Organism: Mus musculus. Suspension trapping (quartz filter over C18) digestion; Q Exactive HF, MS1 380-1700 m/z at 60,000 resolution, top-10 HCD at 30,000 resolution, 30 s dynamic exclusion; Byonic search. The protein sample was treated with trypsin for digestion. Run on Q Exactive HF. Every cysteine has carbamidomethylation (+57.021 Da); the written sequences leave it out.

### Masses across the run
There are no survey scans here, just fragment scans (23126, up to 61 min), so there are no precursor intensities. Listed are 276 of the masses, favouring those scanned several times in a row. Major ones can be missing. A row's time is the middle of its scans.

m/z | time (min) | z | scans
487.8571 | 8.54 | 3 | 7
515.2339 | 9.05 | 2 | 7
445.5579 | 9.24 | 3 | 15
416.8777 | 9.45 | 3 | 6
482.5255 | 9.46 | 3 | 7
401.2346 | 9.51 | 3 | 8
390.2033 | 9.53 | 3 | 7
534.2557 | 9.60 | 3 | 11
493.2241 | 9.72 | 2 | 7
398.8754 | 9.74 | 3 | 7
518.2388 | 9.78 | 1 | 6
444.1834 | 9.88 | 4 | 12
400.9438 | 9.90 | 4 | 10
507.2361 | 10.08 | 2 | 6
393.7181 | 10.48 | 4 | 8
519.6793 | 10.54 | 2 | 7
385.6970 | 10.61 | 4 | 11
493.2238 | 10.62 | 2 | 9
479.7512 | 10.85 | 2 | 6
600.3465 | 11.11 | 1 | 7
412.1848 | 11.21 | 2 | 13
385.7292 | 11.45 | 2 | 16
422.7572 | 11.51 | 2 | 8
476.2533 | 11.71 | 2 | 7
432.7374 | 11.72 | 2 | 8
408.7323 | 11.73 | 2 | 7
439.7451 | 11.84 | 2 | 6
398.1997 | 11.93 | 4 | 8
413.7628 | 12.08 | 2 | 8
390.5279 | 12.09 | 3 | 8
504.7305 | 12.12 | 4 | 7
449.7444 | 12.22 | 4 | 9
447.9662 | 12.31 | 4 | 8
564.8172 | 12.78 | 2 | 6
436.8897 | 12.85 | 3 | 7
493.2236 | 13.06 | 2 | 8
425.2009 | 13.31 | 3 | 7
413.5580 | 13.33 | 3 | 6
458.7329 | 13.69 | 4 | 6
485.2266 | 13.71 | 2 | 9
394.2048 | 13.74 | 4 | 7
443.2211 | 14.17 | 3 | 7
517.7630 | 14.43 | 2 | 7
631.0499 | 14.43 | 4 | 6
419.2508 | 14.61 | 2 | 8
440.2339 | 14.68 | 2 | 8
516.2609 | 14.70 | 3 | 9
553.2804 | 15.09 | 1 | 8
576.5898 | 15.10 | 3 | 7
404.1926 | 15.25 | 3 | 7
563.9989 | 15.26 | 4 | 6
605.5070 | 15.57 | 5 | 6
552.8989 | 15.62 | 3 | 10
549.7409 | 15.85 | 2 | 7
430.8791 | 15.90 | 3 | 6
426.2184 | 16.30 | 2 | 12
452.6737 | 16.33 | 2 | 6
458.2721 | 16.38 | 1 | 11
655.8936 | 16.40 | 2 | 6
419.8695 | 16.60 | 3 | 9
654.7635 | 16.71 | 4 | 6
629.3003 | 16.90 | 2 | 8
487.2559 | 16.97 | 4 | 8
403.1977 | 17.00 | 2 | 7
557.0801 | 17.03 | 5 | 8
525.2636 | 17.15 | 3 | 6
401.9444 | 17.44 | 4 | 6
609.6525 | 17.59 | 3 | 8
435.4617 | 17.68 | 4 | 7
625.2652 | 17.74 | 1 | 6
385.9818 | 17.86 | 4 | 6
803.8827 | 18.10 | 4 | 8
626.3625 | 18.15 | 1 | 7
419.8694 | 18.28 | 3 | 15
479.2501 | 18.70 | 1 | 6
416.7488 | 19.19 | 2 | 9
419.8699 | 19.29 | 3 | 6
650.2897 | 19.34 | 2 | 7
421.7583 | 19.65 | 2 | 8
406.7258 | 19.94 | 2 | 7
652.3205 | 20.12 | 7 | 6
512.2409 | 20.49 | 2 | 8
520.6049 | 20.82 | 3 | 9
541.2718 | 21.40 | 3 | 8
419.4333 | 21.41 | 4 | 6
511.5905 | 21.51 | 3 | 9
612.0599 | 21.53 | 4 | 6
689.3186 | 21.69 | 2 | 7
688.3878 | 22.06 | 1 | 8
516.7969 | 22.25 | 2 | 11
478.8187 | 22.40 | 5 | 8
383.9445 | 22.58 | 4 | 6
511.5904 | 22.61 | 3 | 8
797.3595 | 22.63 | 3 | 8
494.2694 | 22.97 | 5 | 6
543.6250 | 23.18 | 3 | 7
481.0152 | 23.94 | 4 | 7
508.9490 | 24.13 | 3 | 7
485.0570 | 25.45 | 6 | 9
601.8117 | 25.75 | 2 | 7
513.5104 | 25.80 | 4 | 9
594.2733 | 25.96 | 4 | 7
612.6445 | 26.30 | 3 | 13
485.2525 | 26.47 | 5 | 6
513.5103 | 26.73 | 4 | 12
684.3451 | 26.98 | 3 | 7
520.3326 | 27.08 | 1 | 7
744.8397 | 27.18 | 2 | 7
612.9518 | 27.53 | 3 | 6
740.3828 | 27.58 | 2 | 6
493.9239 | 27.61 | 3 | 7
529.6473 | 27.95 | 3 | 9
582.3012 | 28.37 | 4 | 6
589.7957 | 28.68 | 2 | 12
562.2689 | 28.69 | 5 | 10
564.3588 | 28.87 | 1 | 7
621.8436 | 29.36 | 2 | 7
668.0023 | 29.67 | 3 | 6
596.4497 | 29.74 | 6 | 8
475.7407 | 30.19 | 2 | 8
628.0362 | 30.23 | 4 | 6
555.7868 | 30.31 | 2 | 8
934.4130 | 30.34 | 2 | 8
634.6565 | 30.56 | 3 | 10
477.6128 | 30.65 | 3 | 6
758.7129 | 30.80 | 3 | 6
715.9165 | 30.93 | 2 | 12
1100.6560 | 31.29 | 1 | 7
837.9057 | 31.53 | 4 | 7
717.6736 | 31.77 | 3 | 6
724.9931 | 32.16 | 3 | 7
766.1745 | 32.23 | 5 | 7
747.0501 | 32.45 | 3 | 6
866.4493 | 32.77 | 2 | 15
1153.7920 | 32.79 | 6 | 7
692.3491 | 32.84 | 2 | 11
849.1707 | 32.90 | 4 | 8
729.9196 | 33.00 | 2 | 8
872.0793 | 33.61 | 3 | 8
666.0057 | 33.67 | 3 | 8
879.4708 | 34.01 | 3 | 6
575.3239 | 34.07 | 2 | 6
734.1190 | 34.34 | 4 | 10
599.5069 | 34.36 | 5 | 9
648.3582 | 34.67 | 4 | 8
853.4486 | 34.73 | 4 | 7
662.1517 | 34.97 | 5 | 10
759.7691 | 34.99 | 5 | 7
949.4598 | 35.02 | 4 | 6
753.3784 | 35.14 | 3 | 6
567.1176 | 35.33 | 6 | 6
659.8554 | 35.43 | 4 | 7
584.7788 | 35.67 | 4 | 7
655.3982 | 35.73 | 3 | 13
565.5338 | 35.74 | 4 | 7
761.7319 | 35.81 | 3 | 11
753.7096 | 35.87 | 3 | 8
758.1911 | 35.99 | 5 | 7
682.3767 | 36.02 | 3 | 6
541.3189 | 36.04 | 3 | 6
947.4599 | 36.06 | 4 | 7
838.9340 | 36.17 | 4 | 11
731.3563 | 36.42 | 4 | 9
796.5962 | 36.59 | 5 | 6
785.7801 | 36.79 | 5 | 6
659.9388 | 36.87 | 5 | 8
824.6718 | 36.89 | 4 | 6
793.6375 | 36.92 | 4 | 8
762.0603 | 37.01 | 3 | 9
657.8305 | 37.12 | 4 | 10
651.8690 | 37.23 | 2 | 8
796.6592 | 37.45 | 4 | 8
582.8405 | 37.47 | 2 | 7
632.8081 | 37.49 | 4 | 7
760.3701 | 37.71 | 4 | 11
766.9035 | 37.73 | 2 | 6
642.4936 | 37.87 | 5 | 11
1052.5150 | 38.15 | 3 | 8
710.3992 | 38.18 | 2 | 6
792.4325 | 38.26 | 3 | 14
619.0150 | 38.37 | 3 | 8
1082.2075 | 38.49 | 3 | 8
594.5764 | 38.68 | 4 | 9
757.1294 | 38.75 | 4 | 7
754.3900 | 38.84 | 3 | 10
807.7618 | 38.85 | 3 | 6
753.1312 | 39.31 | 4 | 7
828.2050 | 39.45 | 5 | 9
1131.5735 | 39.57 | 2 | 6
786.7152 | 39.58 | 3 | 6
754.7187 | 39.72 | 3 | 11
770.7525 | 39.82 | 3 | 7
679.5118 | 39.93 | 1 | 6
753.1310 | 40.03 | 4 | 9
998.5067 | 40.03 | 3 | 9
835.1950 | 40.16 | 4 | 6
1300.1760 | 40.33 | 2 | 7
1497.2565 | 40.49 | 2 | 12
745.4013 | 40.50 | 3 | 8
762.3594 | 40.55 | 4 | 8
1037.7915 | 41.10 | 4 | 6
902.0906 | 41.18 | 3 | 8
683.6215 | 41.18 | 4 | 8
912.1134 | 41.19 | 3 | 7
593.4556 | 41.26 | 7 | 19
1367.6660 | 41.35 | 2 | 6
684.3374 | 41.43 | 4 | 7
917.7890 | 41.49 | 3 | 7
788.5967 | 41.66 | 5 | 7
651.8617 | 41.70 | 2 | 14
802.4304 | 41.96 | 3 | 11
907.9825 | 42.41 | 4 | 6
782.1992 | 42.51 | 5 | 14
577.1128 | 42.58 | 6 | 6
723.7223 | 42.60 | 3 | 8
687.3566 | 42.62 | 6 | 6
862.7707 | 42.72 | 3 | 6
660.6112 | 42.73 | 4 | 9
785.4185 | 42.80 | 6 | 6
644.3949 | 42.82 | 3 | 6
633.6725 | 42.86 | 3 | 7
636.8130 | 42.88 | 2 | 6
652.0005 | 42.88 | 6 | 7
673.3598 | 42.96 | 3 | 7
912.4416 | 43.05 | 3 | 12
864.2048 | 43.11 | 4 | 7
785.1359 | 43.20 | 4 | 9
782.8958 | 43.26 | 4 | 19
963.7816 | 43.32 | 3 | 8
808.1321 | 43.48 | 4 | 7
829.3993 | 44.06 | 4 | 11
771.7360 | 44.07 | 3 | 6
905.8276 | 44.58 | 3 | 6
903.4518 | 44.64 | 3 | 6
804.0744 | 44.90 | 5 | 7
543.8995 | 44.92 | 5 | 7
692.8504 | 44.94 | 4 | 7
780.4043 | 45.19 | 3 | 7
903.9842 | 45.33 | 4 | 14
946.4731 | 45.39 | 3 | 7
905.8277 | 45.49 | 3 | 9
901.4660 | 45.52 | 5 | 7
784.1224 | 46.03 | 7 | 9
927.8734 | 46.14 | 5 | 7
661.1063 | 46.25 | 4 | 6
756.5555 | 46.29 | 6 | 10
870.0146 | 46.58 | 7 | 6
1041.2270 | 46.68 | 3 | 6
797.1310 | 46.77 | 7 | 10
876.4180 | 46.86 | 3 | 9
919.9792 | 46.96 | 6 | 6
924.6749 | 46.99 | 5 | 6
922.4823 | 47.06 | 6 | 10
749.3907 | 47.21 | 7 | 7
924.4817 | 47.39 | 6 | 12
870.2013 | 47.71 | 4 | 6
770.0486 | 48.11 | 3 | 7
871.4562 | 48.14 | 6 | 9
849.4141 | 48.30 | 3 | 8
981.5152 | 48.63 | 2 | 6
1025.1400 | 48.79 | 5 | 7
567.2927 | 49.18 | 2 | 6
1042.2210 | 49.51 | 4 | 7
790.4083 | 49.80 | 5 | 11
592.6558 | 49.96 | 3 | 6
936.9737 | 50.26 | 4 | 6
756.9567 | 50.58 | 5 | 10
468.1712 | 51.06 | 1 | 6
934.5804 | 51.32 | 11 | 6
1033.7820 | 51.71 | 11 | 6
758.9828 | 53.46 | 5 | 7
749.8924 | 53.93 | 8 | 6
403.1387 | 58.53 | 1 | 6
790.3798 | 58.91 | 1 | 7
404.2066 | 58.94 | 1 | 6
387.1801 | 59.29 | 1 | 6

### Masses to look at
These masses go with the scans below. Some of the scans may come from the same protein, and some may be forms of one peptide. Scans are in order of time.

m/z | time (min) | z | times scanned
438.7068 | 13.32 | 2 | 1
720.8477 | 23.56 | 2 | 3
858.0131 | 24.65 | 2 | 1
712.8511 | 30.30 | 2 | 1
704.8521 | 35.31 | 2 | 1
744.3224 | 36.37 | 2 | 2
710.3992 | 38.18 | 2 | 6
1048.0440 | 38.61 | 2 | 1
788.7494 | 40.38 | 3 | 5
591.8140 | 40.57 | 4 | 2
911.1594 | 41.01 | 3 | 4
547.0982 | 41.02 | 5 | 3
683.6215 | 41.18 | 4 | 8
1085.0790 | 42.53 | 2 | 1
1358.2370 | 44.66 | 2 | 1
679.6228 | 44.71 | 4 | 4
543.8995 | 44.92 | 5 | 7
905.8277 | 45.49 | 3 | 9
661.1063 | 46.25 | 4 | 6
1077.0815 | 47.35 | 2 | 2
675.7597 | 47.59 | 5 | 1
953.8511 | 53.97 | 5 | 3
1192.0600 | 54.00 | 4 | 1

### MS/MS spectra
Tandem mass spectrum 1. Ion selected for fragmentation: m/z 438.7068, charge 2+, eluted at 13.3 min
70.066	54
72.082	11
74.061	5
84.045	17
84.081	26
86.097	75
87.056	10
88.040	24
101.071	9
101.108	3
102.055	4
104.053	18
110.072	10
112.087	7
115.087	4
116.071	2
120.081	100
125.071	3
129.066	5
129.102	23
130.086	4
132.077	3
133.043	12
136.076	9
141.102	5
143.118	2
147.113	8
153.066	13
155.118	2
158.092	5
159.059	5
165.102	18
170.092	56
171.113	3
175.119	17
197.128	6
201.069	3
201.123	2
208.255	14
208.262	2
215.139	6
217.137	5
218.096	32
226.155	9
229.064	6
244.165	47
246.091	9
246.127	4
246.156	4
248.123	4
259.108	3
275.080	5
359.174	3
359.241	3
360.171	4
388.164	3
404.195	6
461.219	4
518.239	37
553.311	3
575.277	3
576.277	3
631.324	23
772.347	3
Fragment ions: 86.097 is immonium L/I, 70.066 is immonium P, 244.165 is y2, 518.239 is y5, 218.096 is a2, 84.081 is immonium K-NH3, 129.102 is y1-H2O, 631.324 is y6, 104.053 is immonium M, 133.043 is immonium C(cam), 87.056 is a1, 226.155 is y2-H2O, 246.091 is b2, 147.113 is y1, 404.195 is y3, 229.064 is b2-NH3, 275.080 is int GGC, 461.219 is y4, 130.086 is y1-NH3, 388.164 is int LGGC, 359.174 is b3, 171.113 is int LG, 101.108 is immonium K, 143.118 is int LG-CO
Assignment: NMLGGCPK (almost certain, 99%)

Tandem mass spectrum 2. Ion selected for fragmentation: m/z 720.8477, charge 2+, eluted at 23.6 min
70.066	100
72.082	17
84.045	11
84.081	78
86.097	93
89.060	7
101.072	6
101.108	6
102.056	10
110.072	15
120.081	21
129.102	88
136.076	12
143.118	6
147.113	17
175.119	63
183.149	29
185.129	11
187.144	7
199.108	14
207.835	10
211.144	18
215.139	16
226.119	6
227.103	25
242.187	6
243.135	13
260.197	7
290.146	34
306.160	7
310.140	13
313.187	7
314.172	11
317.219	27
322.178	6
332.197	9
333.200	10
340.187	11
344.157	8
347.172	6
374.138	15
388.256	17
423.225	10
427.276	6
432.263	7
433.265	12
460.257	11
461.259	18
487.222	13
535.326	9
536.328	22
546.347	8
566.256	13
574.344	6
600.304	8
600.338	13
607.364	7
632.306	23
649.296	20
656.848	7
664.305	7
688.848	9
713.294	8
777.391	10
Fragment ions: 70.066 is immonium P, 86.097 is immonium L/I, 84.081 is immonium K-NH3, 175.119 is y1, 290.146 is y2, 183.149 is a2, 632.306 is y10-CH4SO^2, 120.081 is immonium F, 649.296 is y5-CH4SO, 211.144 is b2, 374.138 is int PEM[Oxidation], 566.256 is y4, 487.222 is b4, 340.187 is b3, 84.045 is immonium E-H2O, 102.056 is immonium E, 423.225 is b4-CH4SO, 777.391 is y6-CH4SO, 688.848 is precursor-CH4SO^2, 713.294 is y5, 600.304 is b5, 664.305 is y10^2, 101.108 is immonium K, 322.178 is b3-H2O
Assignment: LPEM[Oxidation]LKM[Oxidation]FEDR (almost certain, 99%)

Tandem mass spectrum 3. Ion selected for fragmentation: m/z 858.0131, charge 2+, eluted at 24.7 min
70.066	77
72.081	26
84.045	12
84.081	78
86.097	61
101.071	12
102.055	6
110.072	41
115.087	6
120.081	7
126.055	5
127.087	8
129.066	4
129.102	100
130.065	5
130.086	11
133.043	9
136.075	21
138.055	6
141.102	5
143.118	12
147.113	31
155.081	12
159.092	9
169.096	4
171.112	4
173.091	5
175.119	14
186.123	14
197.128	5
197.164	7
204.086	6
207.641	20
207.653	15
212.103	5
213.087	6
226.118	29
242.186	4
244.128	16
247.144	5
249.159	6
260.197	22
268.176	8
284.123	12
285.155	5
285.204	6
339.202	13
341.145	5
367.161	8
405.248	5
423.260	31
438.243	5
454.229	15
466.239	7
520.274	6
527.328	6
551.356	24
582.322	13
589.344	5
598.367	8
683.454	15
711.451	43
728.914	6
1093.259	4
Fragment ions: 129.102 is y1-H2O, 84.081 is immonium K-NH3, 70.066 is immonium P, 86.097 is immonium L/I, 711.451 is b6, 423.260 is y3, 147.113 is y1, 551.356 is y4, 260.197 is y2, 136.075 is immonium Y, 683.454 is a6, 454.229 is int PQID, 582.322 is int PQIDK, 339.202 is int IPQ, 84.045 is immonium E-H2O, 101.071 is immonium Q, 130.086 is y1-NH3, 268.176 is b2-NH3, 598.367 is b5, 285.204 is b2, 527.328 is b4, 520.274 is int IDKY, 102.055 is immonium E, 405.248 is y3-H2O, 242.186 is y2-H2O
Assignment: KRIEAIPQIDKYLK (almost certain, 99%)

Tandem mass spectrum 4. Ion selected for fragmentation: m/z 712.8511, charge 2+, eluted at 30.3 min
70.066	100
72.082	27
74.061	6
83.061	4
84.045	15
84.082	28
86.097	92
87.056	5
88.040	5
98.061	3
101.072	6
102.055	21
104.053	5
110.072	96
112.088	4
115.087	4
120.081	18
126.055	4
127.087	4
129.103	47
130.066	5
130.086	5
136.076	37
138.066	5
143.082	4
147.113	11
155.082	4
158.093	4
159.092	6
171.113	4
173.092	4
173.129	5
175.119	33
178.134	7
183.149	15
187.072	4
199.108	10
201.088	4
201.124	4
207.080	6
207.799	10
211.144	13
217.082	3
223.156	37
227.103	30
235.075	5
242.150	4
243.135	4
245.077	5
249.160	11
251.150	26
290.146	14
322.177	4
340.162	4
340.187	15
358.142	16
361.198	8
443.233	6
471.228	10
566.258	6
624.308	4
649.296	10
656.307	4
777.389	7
Relative to scan 2, this peptide measures about 15.99 Da lighter. Recurring here: scan 2's b2, b3, y1, y2 and y4. Moved by the same mass, divided by the ion's charge: that scan's b4 to 471.228, y10^2 to 656.307.
Fragment ions: 70.066 is immonium P, 86.097 is immonium L/I, 175.119 is y1, 84.082 is immonium K-NH3, 102.055 is immonium E, 120.081 is immonium F, 358.142 is int PEM, 340.187 is b3, 183.149 is a2, 84.045 is immonium E-H2O, 290.146 is y2, 211.144 is b2, 471.228 is b4, 649.296 is y5-CH4SO, 777.389 is y6-CH4SO, 443.233 is a4, 566.258 is y4, 88.040 is immonium D, 104.053 is immonium M, 624.308 is y10-CH4SO^2, 656.307 is y10^2, 158.093 is y1-NH3, 112.088 is immonium R-NH3, 322.177 is b3-H2O
Assignment: LPEMLKM[Oxidation]FEDR (highly likely, 90%); or LPEM[Oxidation]LKMFEDR (less likely, 5%)
Too few site-determining ions to place the modification firmly.

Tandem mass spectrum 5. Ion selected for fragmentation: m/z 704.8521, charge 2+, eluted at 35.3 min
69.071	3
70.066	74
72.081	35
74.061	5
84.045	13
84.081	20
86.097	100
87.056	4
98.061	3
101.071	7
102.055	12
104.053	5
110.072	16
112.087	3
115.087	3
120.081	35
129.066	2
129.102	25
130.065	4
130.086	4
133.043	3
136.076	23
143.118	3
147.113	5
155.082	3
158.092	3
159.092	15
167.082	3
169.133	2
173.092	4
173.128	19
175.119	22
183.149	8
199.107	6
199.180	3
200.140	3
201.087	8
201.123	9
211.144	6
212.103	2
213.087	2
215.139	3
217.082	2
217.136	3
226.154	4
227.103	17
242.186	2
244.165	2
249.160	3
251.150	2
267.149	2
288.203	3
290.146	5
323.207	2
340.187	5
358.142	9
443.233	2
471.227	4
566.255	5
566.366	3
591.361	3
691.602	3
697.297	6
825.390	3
Against scan 4, this peptide measures about 16.00 Da lighter. Recurring here: scan 4's b2, b3, b4, y1, y2 and y4.
Fragment ions: 86.097 is immonium L/I, 70.066 is immonium P, 120.081 is immonium F, 175.119 is y1, 84.081 is immonium K-NH3, 227.103 is int PE, 84.045 is immonium E-H2O, 102.055 is immonium E, 358.142 is int PEM, 183.149 is a2, 199.107 is int PE-CO, 211.144 is b2, 697.297 is y5, 290.146 is y2, 566.255 is y4, 104.053 is immonium M, 340.187 is b3, 471.227 is b4, 825.390 is y6, 112.087 is immonium R-NH3, 158.092 is y1-NH3, 242.186 is int LK, 443.233 is a4
Assignment: LPEMLKMFEDR (almost certain, 99%)

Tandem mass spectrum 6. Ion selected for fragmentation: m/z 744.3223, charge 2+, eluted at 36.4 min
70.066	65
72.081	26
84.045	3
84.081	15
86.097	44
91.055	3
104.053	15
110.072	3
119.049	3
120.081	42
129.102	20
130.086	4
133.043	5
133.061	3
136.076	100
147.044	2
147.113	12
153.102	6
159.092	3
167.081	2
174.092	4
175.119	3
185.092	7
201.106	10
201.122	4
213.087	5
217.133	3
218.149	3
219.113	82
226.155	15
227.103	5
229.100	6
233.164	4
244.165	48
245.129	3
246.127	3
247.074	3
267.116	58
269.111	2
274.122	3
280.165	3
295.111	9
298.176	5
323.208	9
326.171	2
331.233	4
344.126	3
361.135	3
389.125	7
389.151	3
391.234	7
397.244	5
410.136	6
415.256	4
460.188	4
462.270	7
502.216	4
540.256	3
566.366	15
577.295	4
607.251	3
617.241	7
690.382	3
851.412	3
Fragment ions: 136.076 is immonium Y, 219.113 is int AF, 70.066 is immonium P, 267.116 is a2, 244.165 is y2, 86.097 is immonium L/I, 120.081 is immonium F, 129.102 is y1-H2O, 104.053 is immonium M, 226.155 is y2-H2O, 84.081 is immonium K-NH3, 147.113 is y1, 201.106 is int PM-CO, 295.111 is b2, 462.270 is y4, 185.092 is int DP-CO, 617.241 is int PMCLD, 391.234 is y3, 410.136 is b3, 229.100 is int PM, 133.043 is immonium C(cam), 213.087 is int DP, 460.188 is int CLDA, 502.216 is int PMCL, 130.086 is y1-NH3, 577.295 is y5, 217.133 is int FP-CO, 344.126 is int MDP, 389.151 is int CLD, 246.127 is int CL-CO, 247.074 is int MD, 274.122 is int CL, 690.382 is y6, 245.129 is int FP
Assignment: YMDPMCLDAFPK (almost certain, 99%)

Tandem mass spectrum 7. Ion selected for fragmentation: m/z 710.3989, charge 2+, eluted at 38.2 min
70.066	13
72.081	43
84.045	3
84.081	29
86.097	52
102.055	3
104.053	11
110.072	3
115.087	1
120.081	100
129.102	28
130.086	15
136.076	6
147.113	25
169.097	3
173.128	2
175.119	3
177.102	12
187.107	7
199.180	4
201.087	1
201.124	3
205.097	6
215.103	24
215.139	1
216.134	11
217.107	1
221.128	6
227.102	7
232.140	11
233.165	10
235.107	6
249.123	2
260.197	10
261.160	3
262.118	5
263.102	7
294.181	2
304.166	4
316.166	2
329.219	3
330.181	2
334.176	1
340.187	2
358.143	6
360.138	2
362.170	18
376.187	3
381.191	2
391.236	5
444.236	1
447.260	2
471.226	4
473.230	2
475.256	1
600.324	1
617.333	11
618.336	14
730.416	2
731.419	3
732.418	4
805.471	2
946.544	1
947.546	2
Fragment ions: 120.081 is immonium F, 86.097 is immonium L/I, 72.081 is immonium V, 84.081 is immonium K-NH3, 129.102 is y1-H2O, 147.113 is y1, 215.103 is b2, 362.170 is b3, 130.086 is y1-NH3, 70.066 is immonium P, 617.333 is y5, 216.134 is int SK, 104.053 is immonium M, 233.165 is int FL-CO, 260.197 is y2, 187.107 is a2, 263.102 is int DF, 227.102 is int PE, 358.143 is int PEM, 235.107 is int DF-CO, 391.236 is y3, 471.226 is int LPEM, 102.055 is immonium E, 261.160 is int FL, 201.124 is int LS, 376.187 is int DFL, 329.219 is int LSK, 84.045 is immonium E-H2O, 173.128 is int LS-CO, 447.260 is a4, 340.187 is int LPE, 730.416 is y6, 334.176 is a3, 475.256 is b4
Assignment: VDFLSKLPEMLK (almost certain, 99%)

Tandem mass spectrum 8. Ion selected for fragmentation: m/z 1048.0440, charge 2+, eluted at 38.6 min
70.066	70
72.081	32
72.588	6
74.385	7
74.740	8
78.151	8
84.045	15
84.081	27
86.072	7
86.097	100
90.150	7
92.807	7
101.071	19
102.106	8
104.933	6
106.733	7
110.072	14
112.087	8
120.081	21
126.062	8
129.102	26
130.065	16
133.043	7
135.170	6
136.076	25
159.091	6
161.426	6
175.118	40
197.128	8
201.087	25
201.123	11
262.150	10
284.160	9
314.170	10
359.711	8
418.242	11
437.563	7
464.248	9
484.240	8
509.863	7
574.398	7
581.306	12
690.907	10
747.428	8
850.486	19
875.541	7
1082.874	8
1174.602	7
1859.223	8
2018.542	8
Fragment ions: 86.097 is immonium L/I, 175.118 is y1, 72.081 is immonium V, 201.087 is b2, 136.076 is immonium Y, 850.486 is y7, 84.045 is immonium E-H2O, 581.306 is y5, 418.242 is y4, 314.170 is b3, 262.150 is y2, 484.240 is b5-CH4SO, 112.087 is immonium R-NH3
Assignment: AEISM[Oxidation]LEGAVLDIRYGVSR (highly likely, 90%)

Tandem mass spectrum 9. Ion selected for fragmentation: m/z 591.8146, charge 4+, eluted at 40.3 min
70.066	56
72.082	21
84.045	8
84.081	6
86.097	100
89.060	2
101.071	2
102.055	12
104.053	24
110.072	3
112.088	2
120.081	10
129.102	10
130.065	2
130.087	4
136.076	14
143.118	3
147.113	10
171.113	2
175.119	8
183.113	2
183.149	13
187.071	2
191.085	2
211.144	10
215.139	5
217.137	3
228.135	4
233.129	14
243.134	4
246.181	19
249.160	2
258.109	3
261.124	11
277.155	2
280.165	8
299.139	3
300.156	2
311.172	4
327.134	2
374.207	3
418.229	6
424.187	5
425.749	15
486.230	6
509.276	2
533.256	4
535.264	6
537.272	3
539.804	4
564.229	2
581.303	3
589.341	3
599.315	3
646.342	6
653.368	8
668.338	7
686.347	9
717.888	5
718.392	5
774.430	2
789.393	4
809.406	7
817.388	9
Fragment ions: 86.097 is immonium L/I, 104.053 is immonium M, 72.082 is immonium V, 425.749 is y7^2, 136.076 is immonium Y, 102.055 is a1, 686.347 is b6, 817.388 is b7, 175.119 is y1, 653.368 is y12^2, 84.045 is immonium E-H2O, 668.338 is b6-H2O, 486.230 is b4, 215.139 is int EI-CO, 718.392 is y13^2 iso1, 717.888 is y13^2, 243.134 is int EI, 539.804 is y9^2, 789.393 is a7, 228.135 is int GAV, 581.303 is y5, 599.315 is b5, 143.118 is int AV-CO, 589.341 is y10^2, 258.109 is int EGA, 300.156 is int LEG, 112.088 is immonium R-NH3, 171.113 is int AV, 187.071 is int EG, 774.430 is y14^2
Assignment: ERAEISMLEGAVLDIRYGVSR (almost certain, 99%)

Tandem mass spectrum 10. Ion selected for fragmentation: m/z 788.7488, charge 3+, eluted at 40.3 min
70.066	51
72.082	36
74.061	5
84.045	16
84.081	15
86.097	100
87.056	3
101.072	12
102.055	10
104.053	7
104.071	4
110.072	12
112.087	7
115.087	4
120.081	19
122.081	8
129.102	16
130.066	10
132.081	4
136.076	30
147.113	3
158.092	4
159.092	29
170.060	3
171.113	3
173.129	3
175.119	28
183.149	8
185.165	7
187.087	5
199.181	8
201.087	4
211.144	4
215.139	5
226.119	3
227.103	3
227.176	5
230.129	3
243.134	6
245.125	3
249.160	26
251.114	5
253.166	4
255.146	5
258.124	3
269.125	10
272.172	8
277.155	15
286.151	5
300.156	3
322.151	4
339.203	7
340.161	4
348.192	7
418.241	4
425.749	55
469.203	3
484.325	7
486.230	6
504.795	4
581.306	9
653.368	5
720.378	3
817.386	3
The same neutral mass as scan 9, at another charge and at about the same time. Recurring here: that scan's b4, b7, y1, y5, y7^2 and y12^2.
Fragment ions: 86.097 is immonium L/I, 425.749 is y7^2, 72.082 is immonium V, 136.076 is immonium Y, 175.119 is y1, 84.045 is immonium E-H2O, 102.055 is a1, 269.125 is b2-NH3, 581.306 is y5, 104.053 is immonium M, 112.087 is immonium R-NH3, 243.134 is int EI, 486.230 is b4, 286.151 is b2, 215.139 is int EI-CO, 653.368 is y12^2, 158.092 is y1-NH3, 418.241 is y4, 201.087 is int AE, 340.161 is b3-NH3, 469.203 is b4-NH3, 300.156 is int LEG, 817.386 is b7, 171.113 is int AV, 245.125 is y2-NH3, 720.378 is y6-NH3
Assignment: ERAEISMLEGAVLDIRYGVSR (highly likely, 90%)

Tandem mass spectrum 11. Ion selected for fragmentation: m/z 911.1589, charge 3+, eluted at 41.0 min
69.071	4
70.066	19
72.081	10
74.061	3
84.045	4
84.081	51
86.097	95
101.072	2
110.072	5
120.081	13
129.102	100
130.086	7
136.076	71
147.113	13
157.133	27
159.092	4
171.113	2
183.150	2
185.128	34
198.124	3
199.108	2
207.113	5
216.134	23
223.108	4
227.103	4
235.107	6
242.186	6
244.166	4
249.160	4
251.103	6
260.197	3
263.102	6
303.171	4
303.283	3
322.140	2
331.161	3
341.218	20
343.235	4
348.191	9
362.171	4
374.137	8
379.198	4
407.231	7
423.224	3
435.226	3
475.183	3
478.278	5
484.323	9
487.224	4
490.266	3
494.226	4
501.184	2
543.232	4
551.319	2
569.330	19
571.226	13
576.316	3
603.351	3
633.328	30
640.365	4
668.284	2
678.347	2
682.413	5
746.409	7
Fragment ions: 129.102 is y1-H2O, 86.097 is immonium L/I, 136.076 is immonium Y, 84.081 is immonium K-NH3, 185.128 is b2, 633.328 is y5, 157.133 is a2, 216.134 is int SK, 569.330 is y5-CH4SO, 70.066 is immonium P, 147.113 is y1, 120.081 is immonium F, 72.081 is immonium V, 348.191 is b3, 374.137 is int PEM[Oxidation], 407.231 is y3, 746.409 is y6, 130.086 is y1-NH3, 235.107 is int AY, 251.103 is int YS, 242.186 is y2-H2O, 263.102 is int DF, 207.113 is int AY-CO, 682.413 is y6-CH4SO, 223.108 is int YS-CO, 379.198 is int YSK, 487.224 is int LPEM[Oxidation], 343.235 is y3-CH4SO, 362.171 is int VDF, 84.045 is immonium E-H2O, 227.103 is int PE, 494.226 is int YSKD, 198.124 is int SK-H2O, 74.061 is y1^2, 260.197 is y2, 490.266 is int KVDF, 435.226 is b4, 331.161 is b6-NH3^2, 322.140 is int AYS, 199.108 is int PE-CO, 678.347 is b6
Assignment: IAYSKDFETLKVDFLSKLPEM[Oxidation]LK (highly likely, 90%)

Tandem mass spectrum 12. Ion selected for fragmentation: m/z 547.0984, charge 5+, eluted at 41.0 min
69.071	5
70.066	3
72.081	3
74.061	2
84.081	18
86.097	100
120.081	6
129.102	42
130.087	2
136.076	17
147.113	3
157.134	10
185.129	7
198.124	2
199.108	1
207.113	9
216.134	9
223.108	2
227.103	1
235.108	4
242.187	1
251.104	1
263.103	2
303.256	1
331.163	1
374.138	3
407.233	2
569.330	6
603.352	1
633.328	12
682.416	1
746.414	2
The same neutral mass as scan 11, in a different charge state and at about the same time. The peaks in common include that scan's b2, y1, y1^2, y3, y5 and y6.
Fragment ions: 86.097 is immonium L/I, 129.102 is y1-H2O, 84.081 is immonium K-NH3, 136.076 is immonium Y, 633.328 is y5, 157.134 is a2, 207.113 is int AY-CO, 216.134 is int SK, 185.129 is b2, 569.330 is y5-CH4SO, 120.081 is immonium F, 235.108 is int AY, 70.066 is immonium P, 72.081 is immonium V, 147.113 is y1, 374.138 is int PEM[Oxidation], 746.414 is y6, 223.108 is int YS-CO, 198.124 is int SK-H2O, 130.087 is y1-NH3, 407.233 is y3, 74.061 is y1^2, 263.103 is int DF, 251.104 is int YS, 331.163 is b6-NH3^2, 242.187 is y2-H2O, 227.103 is int PE, 682.416 is y6-CH4SO, 199.108 is int PE-CO
Assignment: IAYSKDFETLKVDFLSKLPEM[Oxidation]LK (about even, 60%); or another sequence or form (about even, 40%)

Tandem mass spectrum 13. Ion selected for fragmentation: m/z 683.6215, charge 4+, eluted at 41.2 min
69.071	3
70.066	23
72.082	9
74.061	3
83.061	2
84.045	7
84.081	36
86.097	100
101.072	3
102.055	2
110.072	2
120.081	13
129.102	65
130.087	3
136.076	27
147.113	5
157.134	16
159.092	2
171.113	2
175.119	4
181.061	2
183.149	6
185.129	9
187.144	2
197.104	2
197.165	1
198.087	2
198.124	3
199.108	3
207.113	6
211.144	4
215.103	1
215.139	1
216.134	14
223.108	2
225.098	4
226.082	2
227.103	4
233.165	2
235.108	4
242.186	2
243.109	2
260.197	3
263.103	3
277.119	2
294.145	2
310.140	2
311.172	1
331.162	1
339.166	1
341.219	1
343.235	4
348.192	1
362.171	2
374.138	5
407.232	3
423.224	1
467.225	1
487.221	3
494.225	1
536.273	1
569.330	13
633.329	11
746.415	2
Same neutral mass as scan 11, at another charge and at about the same time. Shared peaks include that scan's b2, b3, y1, y1^2, y2, y3, y5 and y6.
Fragment ions: 86.097 is immonium L/I, 129.102 is y1-H2O, 84.081 is immonium K-NH3, 136.076 is immonium Y, 70.066 is immonium P, 157.134 is a2, 216.134 is int SK, 120.081 is immonium F, 569.330 is y5-CH4SO, 633.329 is y5, 185.129 is b2, 72.082 is immonium V, 84.045 is immonium E-H2O, 207.113 is int AY-CO, 183.149 is int LP-CO, 374.138 is int PEM[Oxidation], 147.113 is y1, 235.108 is int AY, 211.144 is int LP, 227.103 is int PE, 343.235 is y3-CH4SO, 74.061 is y1^2, 130.087 is y1-NH3, 407.232 is y3, 199.108 is int PE-CO, 263.103 is int DF, 198.124 is int SK-H2O, 260.197 is y2, 487.221 is int LPEM[Oxidation], 362.171 is int VDF, 102.055 is immonium E, 746.415 is y6, 277.119 is int FE, 242.186 is y2-H2O, 187.144 is int TL-CO, 215.103 is int VD, 215.139 is int TL, 536.273 is y4, 331.162 is b6-NH3^2, 494.225 is int YSKD, 348.192 is b3
Assignment: IAYSKDFETLKVDFLSKLPEM[Oxidation]LK (highly likely, 90%)

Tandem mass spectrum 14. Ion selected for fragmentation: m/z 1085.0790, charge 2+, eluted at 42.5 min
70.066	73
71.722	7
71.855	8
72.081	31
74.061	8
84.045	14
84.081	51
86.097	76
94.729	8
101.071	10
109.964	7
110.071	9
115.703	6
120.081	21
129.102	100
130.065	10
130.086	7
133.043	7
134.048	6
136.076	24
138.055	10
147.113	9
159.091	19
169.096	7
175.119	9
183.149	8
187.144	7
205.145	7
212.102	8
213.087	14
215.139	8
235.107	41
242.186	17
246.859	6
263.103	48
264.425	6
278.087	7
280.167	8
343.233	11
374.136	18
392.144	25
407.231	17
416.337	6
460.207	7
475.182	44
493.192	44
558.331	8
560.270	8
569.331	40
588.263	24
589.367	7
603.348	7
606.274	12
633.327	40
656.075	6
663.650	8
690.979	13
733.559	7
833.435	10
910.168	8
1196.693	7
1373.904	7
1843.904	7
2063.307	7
Relative to scan 11, the neutral mass is about 562.31 Da lighter. Shared peaks include scan 11's y1, y3 and y5.
Fragment ions: 129.102 is y1-H2O, 86.097 is immonium L/I, 70.066 is immonium P, 84.081 is immonium K-NH3, 263.103 is b2, 493.192 is b4, 475.182 is b4-H2O, 235.107 is a2, 569.331 is y5-CH4SO, 633.327 is y5, 72.081 is immonium V, 392.144 is b3, 588.263 is b5-H2O, 120.081 is immonium F, 374.136 is b3-H2O, 407.231 is y3, 242.186 is y2-H2O, 84.045 is immonium E-H2O, 606.274 is b5, 343.233 is y3-CH4SO, 833.435 is b7, 147.113 is y1, 215.139 is int TL, 74.061 is immonium T, 130.086 is y1-NH3, 187.144 is int TL-CO
Assignment: DFETLKVDFLSKLPEM[Oxidation]LK (highly likely, 90%)

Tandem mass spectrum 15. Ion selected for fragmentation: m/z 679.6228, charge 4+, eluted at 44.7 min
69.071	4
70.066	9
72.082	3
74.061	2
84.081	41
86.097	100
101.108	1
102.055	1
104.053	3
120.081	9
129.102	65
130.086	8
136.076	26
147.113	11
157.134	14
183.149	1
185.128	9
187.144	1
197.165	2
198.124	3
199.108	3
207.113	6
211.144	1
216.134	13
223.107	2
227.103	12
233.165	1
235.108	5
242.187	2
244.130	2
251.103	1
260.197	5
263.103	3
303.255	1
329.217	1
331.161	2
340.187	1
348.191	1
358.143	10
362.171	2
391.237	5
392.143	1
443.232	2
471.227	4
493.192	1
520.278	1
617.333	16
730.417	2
Relative to scan 11, this peptide measures about 15.99 Da lighter. The peaks in common include scan 11's b2, b3, y1, y1^2 and y2. Shifted by that mass: scan 11's y3 to 391.237, y5 to 617.333, y6 to 730.417.
Fragment ions: 86.097 is immonium L/I, 129.102 is y1-H2O, 84.081 is immonium K-NH3, 136.076 is immonium Y, 617.333 is y5, 157.134 is a2, 216.134 is int SK, 227.103 is int PE, 147.113 is y1, 358.143 is int PEM, 70.066 is immonium P, 185.128 is b2, 120.081 is immonium F, 130.086 is y1-NH3, 207.113 is int AY-CO, 235.108 is int AY, 391.237 is y3, 260.197 is y2, 471.227 is int LPEM, 263.103 is int DF, 199.108 is int PE-CO, 72.082 is immonium V, 104.053 is immonium M, 198.124 is int SK-H2O, 730.417 is y6, 242.187 is y2-H2O, 223.107 is int YS-CO, 74.061 is y1^2, 362.171 is int VDF, 331.161 is b6-NH3^2, 244.130 is int KD, 251.103 is int YS, 340.187 is int LPE, 329.217 is int LSK, 392.143 is int DFE, 183.149 is int LP-CO, 493.192 is int DFET, 520.278 is y4, 102.055 is immonium E, 211.144 is int LP, 348.191 is b3, 101.108 is immonium K
Assignment: IAYSKDFETLKVDFLSKLPEMLK (highly likely, 90%)

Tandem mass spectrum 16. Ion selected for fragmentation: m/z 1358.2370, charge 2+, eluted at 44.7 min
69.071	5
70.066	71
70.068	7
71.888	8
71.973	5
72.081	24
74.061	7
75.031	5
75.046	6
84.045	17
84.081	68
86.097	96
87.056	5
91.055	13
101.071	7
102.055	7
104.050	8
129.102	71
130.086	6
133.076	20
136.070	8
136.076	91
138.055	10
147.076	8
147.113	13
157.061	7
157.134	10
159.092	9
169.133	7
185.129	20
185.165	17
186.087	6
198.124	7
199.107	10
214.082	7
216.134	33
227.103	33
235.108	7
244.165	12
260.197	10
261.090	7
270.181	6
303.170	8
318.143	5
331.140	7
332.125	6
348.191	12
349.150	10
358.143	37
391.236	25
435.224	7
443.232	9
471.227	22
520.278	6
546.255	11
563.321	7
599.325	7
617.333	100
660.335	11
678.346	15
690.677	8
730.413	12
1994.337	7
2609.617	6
The same neutral mass as scan 15, at another charge and at about the same time. The peaks in common include that scan's b2, b3, y1, y2, y3, y4, y5 and y6.
Fragment ions: 617.333 is y5, 86.097 is immonium L/I, 136.076 is immonium Y, 70.066 is immonium P, 129.102 is y1-H2O, 84.081 is immonium K-NH3, 358.143 is int PEM, 216.134 is int SK, 227.103 is int PE, 391.236 is y3, 72.081 is immonium V, 471.227 is int LPEM, 185.129 is b2, 84.045 is immonium E-H2O, 678.346 is b6, 147.113 is y1, 348.191 is b3, 730.413 is y6, 660.335 is b6-H2O, 157.134 is a2, 199.107 is int PE-CO, 260.197 is y2, 74.061 is immonium T, 435.224 is b4, 261.090 is int EM, 235.108 is int AY, 102.055 is immonium E, 599.325 is y5-H2O, 198.124 is int SK-H2O, 563.321 is b5, 130.086 is y1-NH3, 520.278 is y4
Assignment: IAYSKDFETLKVDFLSKLPEMLK (almost certain, 99%)

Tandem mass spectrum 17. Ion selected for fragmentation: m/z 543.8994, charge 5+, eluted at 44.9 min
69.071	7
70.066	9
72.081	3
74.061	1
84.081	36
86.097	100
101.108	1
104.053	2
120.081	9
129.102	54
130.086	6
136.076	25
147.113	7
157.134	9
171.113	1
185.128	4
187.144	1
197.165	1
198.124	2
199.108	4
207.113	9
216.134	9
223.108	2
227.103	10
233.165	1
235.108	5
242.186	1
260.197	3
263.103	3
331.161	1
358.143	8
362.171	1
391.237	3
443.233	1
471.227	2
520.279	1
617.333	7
The same neutral mass as scan 16, in a different charge state and at about the same time. Shared peaks include scan 16's b2, y1, y2, y3, y4 and y5.
Fragment ions: 86.097 is immonium L/I, 129.102 is y1-H2O, 84.081 is immonium K-NH3, 136.076 is immonium Y, 227.103 is int PE, 120.081 is immonium F, 216.134 is int SK, 157.134 is a2, 207.113 is int AY-CO, 70.066 is immonium P, 358.143 is int PEM, 147.113 is y1, 617.333 is y5, 130.086 is y1-NH3, 235.108 is int AY, 199.108 is int PE-CO, 185.128 is b2, 391.237 is y3, 72.081 is immonium V, 260.197 is y2, 263.103 is int DF, 198.124 is int SK-H2O, 471.227 is int LPEM, 104.053 is immonium M, 362.171 is int VDF, 74.061 is y1^2, 331.161 is b6-NH3^2, 520.279 is y4, 242.186 is y2-H2O, 101.108 is immonium K
Assignment: IAYSKDFETLKVDFLSKLPEMLK (highly likely, 90%)

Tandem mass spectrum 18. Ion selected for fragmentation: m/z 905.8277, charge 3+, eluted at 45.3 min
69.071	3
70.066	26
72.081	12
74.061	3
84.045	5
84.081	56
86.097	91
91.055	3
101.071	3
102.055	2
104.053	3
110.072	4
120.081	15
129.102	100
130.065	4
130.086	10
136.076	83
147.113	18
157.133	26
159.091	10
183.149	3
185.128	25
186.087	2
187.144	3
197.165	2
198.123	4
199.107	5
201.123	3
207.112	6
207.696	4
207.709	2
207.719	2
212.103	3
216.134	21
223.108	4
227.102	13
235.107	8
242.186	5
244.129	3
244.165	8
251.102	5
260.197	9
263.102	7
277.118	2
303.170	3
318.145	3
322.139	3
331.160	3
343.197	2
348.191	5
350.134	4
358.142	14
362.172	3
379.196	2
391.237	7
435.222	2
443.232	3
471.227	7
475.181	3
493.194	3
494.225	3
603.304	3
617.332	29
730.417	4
The same neutral mass as scan 17, in a different charge state and at about the same time. The peaks in common include scan 17's b2, y1, y1^2, y2, y3 and y5.
Fragment ions: 129.102 is y1-H2O, 86.097 is immonium L/I, 136.076 is immonium Y, 84.081 is immonium K-NH3, 617.332 is y5, 70.066 is immonium P, 157.133 is a2, 185.128 is b2, 216.134 is int SK, 147.113 is y1, 120.081 is immonium F, 358.142 is int PEM, 227.102 is int PE, 72.081 is immonium V, 130.086 is y1-NH3, 260.197 is y2, 235.107 is int AY, 391.237 is y3, 471.227 is int LPEM, 263.102 is int DF, 207.112 is int AY-CO, 199.107 is int PE-CO, 242.186 is y2-H2O, 348.191 is b3, 84.045 is immonium E-H2O, 251.102 is int YS, 198.123 is int SK-H2O, 223.108 is int YS-CO, 730.417 is y6, 74.061 is y1^2, 493.194 is int DFET, 362.172 is int VDF, 331.160 is b6-NH3^2, 104.053 is immonium M, 494.225 is int YSKD, 244.129 is int KD, 322.139 is int AYS, 201.123 is int LS, 102.055 is immonium E, 435.222 is b4, 343.197 is int KVD, 379.196 is int YSK, 277.118 is int FE
Assignment: IAYSKDFETLKVDFLSKLPEMLK (highly likely, 90%)

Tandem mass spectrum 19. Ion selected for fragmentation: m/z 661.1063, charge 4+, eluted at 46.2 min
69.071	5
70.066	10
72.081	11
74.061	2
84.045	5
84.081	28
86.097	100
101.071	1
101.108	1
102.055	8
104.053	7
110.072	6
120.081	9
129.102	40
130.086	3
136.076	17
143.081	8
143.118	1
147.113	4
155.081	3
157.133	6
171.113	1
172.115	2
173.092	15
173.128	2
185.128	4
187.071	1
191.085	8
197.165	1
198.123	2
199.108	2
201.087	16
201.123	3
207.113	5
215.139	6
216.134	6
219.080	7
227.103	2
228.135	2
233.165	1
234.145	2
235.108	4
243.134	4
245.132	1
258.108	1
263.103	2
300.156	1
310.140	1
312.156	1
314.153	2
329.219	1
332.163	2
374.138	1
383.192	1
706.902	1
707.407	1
Fragment ions: 86.097 is immonium L/I, 129.102 is y1-H2O, 84.081 is immonium K-NH3, 136.076 is immonium Y, 201.087 is b2, 173.092 is a2, 72.081 is immonium V, 102.055 is immonium E, 191.085 is int SM-CO, 104.053 is immonium M, 219.080 is int SM, 216.134 is y2-H2O, 215.139 is int EI-CO, 157.133 is int IA-CO, 84.045 is immonium E-H2O, 207.113 is int AY-CO, 147.113 is y1, 235.108 is int AY, 243.134 is int EI, 185.128 is int IA, 130.086 is y1-NH3, 201.123 is int IS, 199.108 is y3^2, 173.128 is int IS-CO, 74.061 is y1^2, 314.153 is int ISM-H2O, 228.135 is int GAV, 332.163 is int ISM, 234.145 is y2, 383.192 is b4-H2O, 258.108 is int EGA, 187.071 is int EG, 300.156 is int LEG, 101.108 is immonium K, 707.407 is y12^2 iso1, 143.118 is int AV-CO, 171.113 is int AV, 706.902 is y12^2, 245.132 is int ML
Assignment: AEISMLEGAVLDIRYGVSRIAYSK (about even, 60%); or another sequence or form (about even, 40%)

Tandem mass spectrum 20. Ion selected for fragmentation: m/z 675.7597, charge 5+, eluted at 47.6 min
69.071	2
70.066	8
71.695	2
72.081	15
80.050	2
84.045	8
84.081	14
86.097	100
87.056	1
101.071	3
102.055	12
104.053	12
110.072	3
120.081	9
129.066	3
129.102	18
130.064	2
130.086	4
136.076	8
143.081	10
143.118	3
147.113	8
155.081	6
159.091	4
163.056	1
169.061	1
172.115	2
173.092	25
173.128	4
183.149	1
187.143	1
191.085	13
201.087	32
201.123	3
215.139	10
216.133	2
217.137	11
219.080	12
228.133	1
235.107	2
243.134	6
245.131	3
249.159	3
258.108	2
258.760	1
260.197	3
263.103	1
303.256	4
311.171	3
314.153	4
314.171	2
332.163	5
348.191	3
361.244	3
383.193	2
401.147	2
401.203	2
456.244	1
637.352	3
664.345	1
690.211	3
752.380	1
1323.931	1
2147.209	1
Fragment ions: 86.097 is immonium L/I, 201.087 is b2, 173.092 is a2, 129.102 is y1-H2O, 72.081 is immonium V, 84.081 is immonium K-NH3, 191.085 is int SM-CO, 219.080 is int SM, 104.053 is immonium M, 102.055 is immonium E, 217.137 is int ML-CO, 215.139 is int TL, 120.081 is immonium F, 147.113 is y1, 136.076 is immonium Y, 84.045 is immonium E-H2O, 243.134 is int EI, 332.163 is int ISM, 314.153 is int ISM-H2O, 173.128 is int IS-CO, 130.086 is y1-NH3, 101.071 is int GA-CO, 348.191 is int IAY, 361.244 is y3, 201.123 is int IS, 637.352 is y5, 245.131 is int ML, 260.197 is y2, 129.066 is int GA, 314.171 is b3, 235.107 is int AY, 216.133 is int SK, 383.193 is b4-H2O, 258.108 is int EGA, 401.203 is b4, 228.133 is int GAV, 187.143 is int TL-CO, 263.103 is int DF, 752.380 is y6
Assignment: AEISMLEGAVLDIRYGVSRIAYSKDFETLK (highly likely, 90%)

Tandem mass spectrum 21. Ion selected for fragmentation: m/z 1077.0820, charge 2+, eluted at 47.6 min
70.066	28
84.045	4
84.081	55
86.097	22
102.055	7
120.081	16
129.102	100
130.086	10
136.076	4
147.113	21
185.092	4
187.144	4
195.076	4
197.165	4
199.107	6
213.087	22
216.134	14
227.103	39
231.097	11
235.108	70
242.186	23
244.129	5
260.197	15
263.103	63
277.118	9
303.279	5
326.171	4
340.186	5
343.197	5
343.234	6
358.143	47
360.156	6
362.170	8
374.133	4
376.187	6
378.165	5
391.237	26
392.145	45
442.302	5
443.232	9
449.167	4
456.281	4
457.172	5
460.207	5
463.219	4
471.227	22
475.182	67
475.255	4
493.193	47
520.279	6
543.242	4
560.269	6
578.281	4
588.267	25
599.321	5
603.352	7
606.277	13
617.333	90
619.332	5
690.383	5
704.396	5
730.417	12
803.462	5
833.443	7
Against scan 14, this peptide measures about 15.99 Da lighter. Recurring here: that scan's b2, b3, b4, b5, b7 and y1. Shifted by that mass: that scan's y3 to 391.237, y5 to 617.333.
Fragment ions: 129.102 is y1-H2O, 617.333 is y5, 235.108 is a2, 475.182 is b4-H2O, 263.103 is b2, 84.081 is immonium K-NH3, 358.143 is int PEM, 493.193 is b4, 392.145 is b3, 227.103 is int PE, 70.066 is immonium P, 391.237 is y3, 588.267 is b5-H2O, 242.186 is y2-H2O, 213.087 is int ET-H2O, 86.097 is immonium L/I, 471.227 is int LPEM, 147.113 is y1, 120.081 is immonium F, 260.197 is y2, 216.134 is int SK, 606.277 is b5, 730.417 is y6, 231.097 is int ET, 130.086 is y1-NH3, 277.118 is int FE, 362.170 is int VDF, 102.055 is immonium E, 833.443 is b7, 603.352 is y10^2, 360.156 is int FET-H2O, 199.107 is int PE-CO, 376.187 is int DFL, 520.279 is y4, 343.234 is int TLK, 599.321 is y5-H2O, 378.165 is int FET, 343.197 is int KVD, 340.186 is int LPE, 442.302 is int TLKV, 374.133 is b3-H2O, 463.219 is int DFLS, 475.255 is int VDFL, 578.281 is a5, 456.281 is int LKVD, 84.045 is immonium E-H2O
Assignment: DFETLKVDFLSKLPEMLK (almost certain, 99%)

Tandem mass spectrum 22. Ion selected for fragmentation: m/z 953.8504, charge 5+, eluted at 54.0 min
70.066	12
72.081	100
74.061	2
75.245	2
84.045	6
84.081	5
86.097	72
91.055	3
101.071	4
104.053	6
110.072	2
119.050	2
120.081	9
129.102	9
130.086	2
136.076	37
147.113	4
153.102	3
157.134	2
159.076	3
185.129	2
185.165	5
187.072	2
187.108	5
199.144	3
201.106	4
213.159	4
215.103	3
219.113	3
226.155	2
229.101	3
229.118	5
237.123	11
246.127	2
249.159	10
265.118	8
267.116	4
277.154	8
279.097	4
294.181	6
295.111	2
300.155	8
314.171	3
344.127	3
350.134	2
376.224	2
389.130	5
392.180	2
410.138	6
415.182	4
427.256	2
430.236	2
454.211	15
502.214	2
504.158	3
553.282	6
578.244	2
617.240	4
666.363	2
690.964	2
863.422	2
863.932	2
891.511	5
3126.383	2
Fragment ions: 72.081 is immonium V, 86.097 is immonium L/I, 136.076 is immonium Y, 454.211 is y3, 70.066 is immonium P, 237.123 is a2, 129.102 is y1-H2O, 120.081 is immonium F, 300.155 is int DAL, 265.118 is b2, 277.154 is y2-NH3, 294.181 is y2, 410.138 is int YMD, 553.282 is y4, 104.053 is immonium M, 84.081 is immonium K-NH3, 891.511 is y7, 229.118 is int LN[Deamidated], 187.108 is int DV-CO, 185.165 is int VL-CO, 389.130 is int PMC, 201.106 is int PM-CO, 279.097 is int YD, 617.240 is int PMCLD, 267.116 is int YM-CO, 213.159 is int VL, 147.113 is y1, 415.182 is int DALD, 215.103 is int DV, 219.113 is int AF, 344.127 is int MDP, 314.171 is int DVV, 199.144 is int VV, 504.158 is int DPMC, 159.076 is int DA-CO, 229.101 is int PM, 295.111 is int YM, 110.072 is immonium H, 666.363 is y5, 185.129 is int AL, 350.134 is int YDA, 74.061 is y1^2, 157.134 is int AL-CO, 187.072 is int DA, 226.155 is int PK, 502.214 is int PMCL, 376.224 is int VLY, 392.180 is int YLN[Deamidated], 427.256 is int LDVV, 863.422 is y14^2, 130.086 is y1-NH3
Assignment: TYLN[Deamidated]GDHVTHPDFMLYDALDVVLYMDPMCLDAFPKLVCFK (about even, 60%); or another sequence or form (about even, 40%)

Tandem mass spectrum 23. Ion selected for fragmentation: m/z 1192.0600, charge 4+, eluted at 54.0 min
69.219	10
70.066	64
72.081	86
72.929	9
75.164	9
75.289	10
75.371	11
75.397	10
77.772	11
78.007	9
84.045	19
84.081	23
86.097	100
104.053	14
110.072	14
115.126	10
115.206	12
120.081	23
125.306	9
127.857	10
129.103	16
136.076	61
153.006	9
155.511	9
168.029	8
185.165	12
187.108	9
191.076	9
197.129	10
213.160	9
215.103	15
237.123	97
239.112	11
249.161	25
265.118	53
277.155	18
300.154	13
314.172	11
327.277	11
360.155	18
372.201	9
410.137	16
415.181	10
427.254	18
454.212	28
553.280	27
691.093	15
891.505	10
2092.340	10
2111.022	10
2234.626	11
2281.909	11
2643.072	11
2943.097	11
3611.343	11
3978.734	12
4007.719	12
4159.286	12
Fragment ions: 86.097 is immonium L/I, 237.123 is a2, 72.081 is immonium V, 70.066 is immonium P, 136.076 is immonium Y, 265.118 is b2, 454.212 is y3, 553.280 is y4, 84.081 is immonium K-NH3, 120.081 is immonium F, 360.155 is int PDF, 427.254 is int LDVV, 277.155 is y2-NH3, 129.103 is y1-H2O, 410.137 is int YMD, 215.103 is int DV, 110.072 is immonium H, 104.053 is immonium M, 300.154 is int DAL, 185.165 is int VL-CO, 239.112 is int TH, 314.172 is int DVV, 891.505 is y7, 415.181 is int DALD, 213.160 is int VL, 187.108 is int DV-CO
Assignment: TYLN[Deamidated]GDHVTHPDFMLYDALDVVLYMDPMCLDAFPKLVCFK (about even, 60%); or another sequence or form (about even, 40%)

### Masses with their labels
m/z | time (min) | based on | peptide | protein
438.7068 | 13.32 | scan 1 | NMLGGCPK | Glutathione S-transferase class-mu 26 kDa isozyme (P08515)
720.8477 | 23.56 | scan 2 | LPEM[Oxidation]LKM[Oxidation]FEDR | Glutathione S-transferase class-mu 26 kDa isozyme (P08515)
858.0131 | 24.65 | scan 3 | KRIEAIPQIDKYLK | Glutathione S-transferase class-mu 26 kDa isozyme (P08515)
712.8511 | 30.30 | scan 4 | LPEMLKM[Oxidation]FEDR (site uncertain) | Glutathione S-transferase class-mu 26 kDa isozyme (P08515)
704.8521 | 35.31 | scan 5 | LPEMLKMFEDR | Glutathione S-transferase class-mu 26 kDa isozyme (P08515)
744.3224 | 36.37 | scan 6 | YMDPMCLDAFPK | Glutathione S-transferase class-mu 26 kDa isozyme (P08515)
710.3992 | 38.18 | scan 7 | VDFLSKLPEMLK | Glutathione S-transferase class-mu 26 kDa isozyme (P08515)
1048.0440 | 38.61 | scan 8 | AEISM[Oxidation]LEGAVLDIRYGVSR | Glutathione S-transferase class-mu 26 kDa isozyme (P08515)
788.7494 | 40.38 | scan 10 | ERAEISMLEGAVLDIRYGVSR | Glutathione S-transferase class-mu 26 kDa isozyme (P08515)
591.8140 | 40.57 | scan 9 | ERAEISMLEGAVLDIRYGVSR | Glutathione S-transferase class-mu 26 kDa isozyme (P08515)
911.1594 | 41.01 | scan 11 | IAYSKDFETLKVDFLSKLPEM[Oxidation]LK | Glutathione S-transferase class-mu 26 kDa isozyme (P08515)
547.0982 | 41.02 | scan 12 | IAYSKDFETLKVDFLSKLPEM[Oxidation]LK (uncertain) | Glutathione S-transferase class-mu 26 kDa isozyme (P08515), if the peptide is right
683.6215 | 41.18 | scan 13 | IAYSKDFETLKVDFLSKLPEM[Oxidation]LK | Glutathione S-transferase class-mu 26 kDa isozyme (P08515)
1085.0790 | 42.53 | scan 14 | DFETLKVDFLSKLPEM[Oxidation]LK | Glutathione S-transferase class-mu 26 kDa isozyme (P08515)
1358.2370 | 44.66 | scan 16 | IAYSKDFETLKVDFLSKLPEMLK | Glutathione S-transferase class-mu 26 kDa isozyme (P08515)
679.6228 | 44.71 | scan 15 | IAYSKDFETLKVDFLSKLPEMLK | Glutathione S-transferase class-mu 26 kDa isozyme (P08515)
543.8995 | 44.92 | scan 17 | IAYSKDFETLKVDFLSKLPEMLK | Glutathione S-transferase class-mu 26 kDa isozyme (P08515)
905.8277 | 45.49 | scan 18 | IAYSKDFETLKVDFLSKLPEMLK | Glutathione S-transferase class-mu 26 kDa isozyme (P08515)
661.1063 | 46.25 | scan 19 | AEISMLEGAVLDIRYGVSRIAYSK (uncertain) | Glutathione S-transferase class-mu 26 kDa isozyme (P08515), if the peptide is right
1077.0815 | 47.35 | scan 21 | DFETLKVDFLSKLPEMLK | Glutathione S-transferase class-mu 26 kDa isozyme (P08515)
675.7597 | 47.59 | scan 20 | AEISMLEGAVLDIRYGVSRIAYSKDFETLK | Glutathione S-transferase class-mu 26 kDa isozyme (P08515)
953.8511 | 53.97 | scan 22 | TYLN[Deamidated]GDHVTHPDFMLYDALDVVLYMDPMCLDAFPKLVCFK (uncertain) | Glutathione S-transferase class-mu 26 kDa isozyme (P08515), if the peptide is right
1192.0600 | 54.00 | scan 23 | TYLN[Deamidated]GDHVTHPDFMLYDALDVVLYMDPMCLDAFPKLVCFK (uncertain) | Glutathione S-transferase class-mu 26 kDa isozyme (P08515), if the peptide is right

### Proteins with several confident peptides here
- Scans 1, 2, 3, 4, 5, 6, 7, 8, 9, 10, 11, 13, 14, 15, 16, 17, 18, 20 and 21: 10 peptides of Glutathione S-transferase class-mu 26 kDa isozyme (P08515, Schistosoma japonicum). These scans cover residues 80-136, 164-175 and 181-194 of its 218 residues. Scans 12, 19, 22 and 23 may belong here too.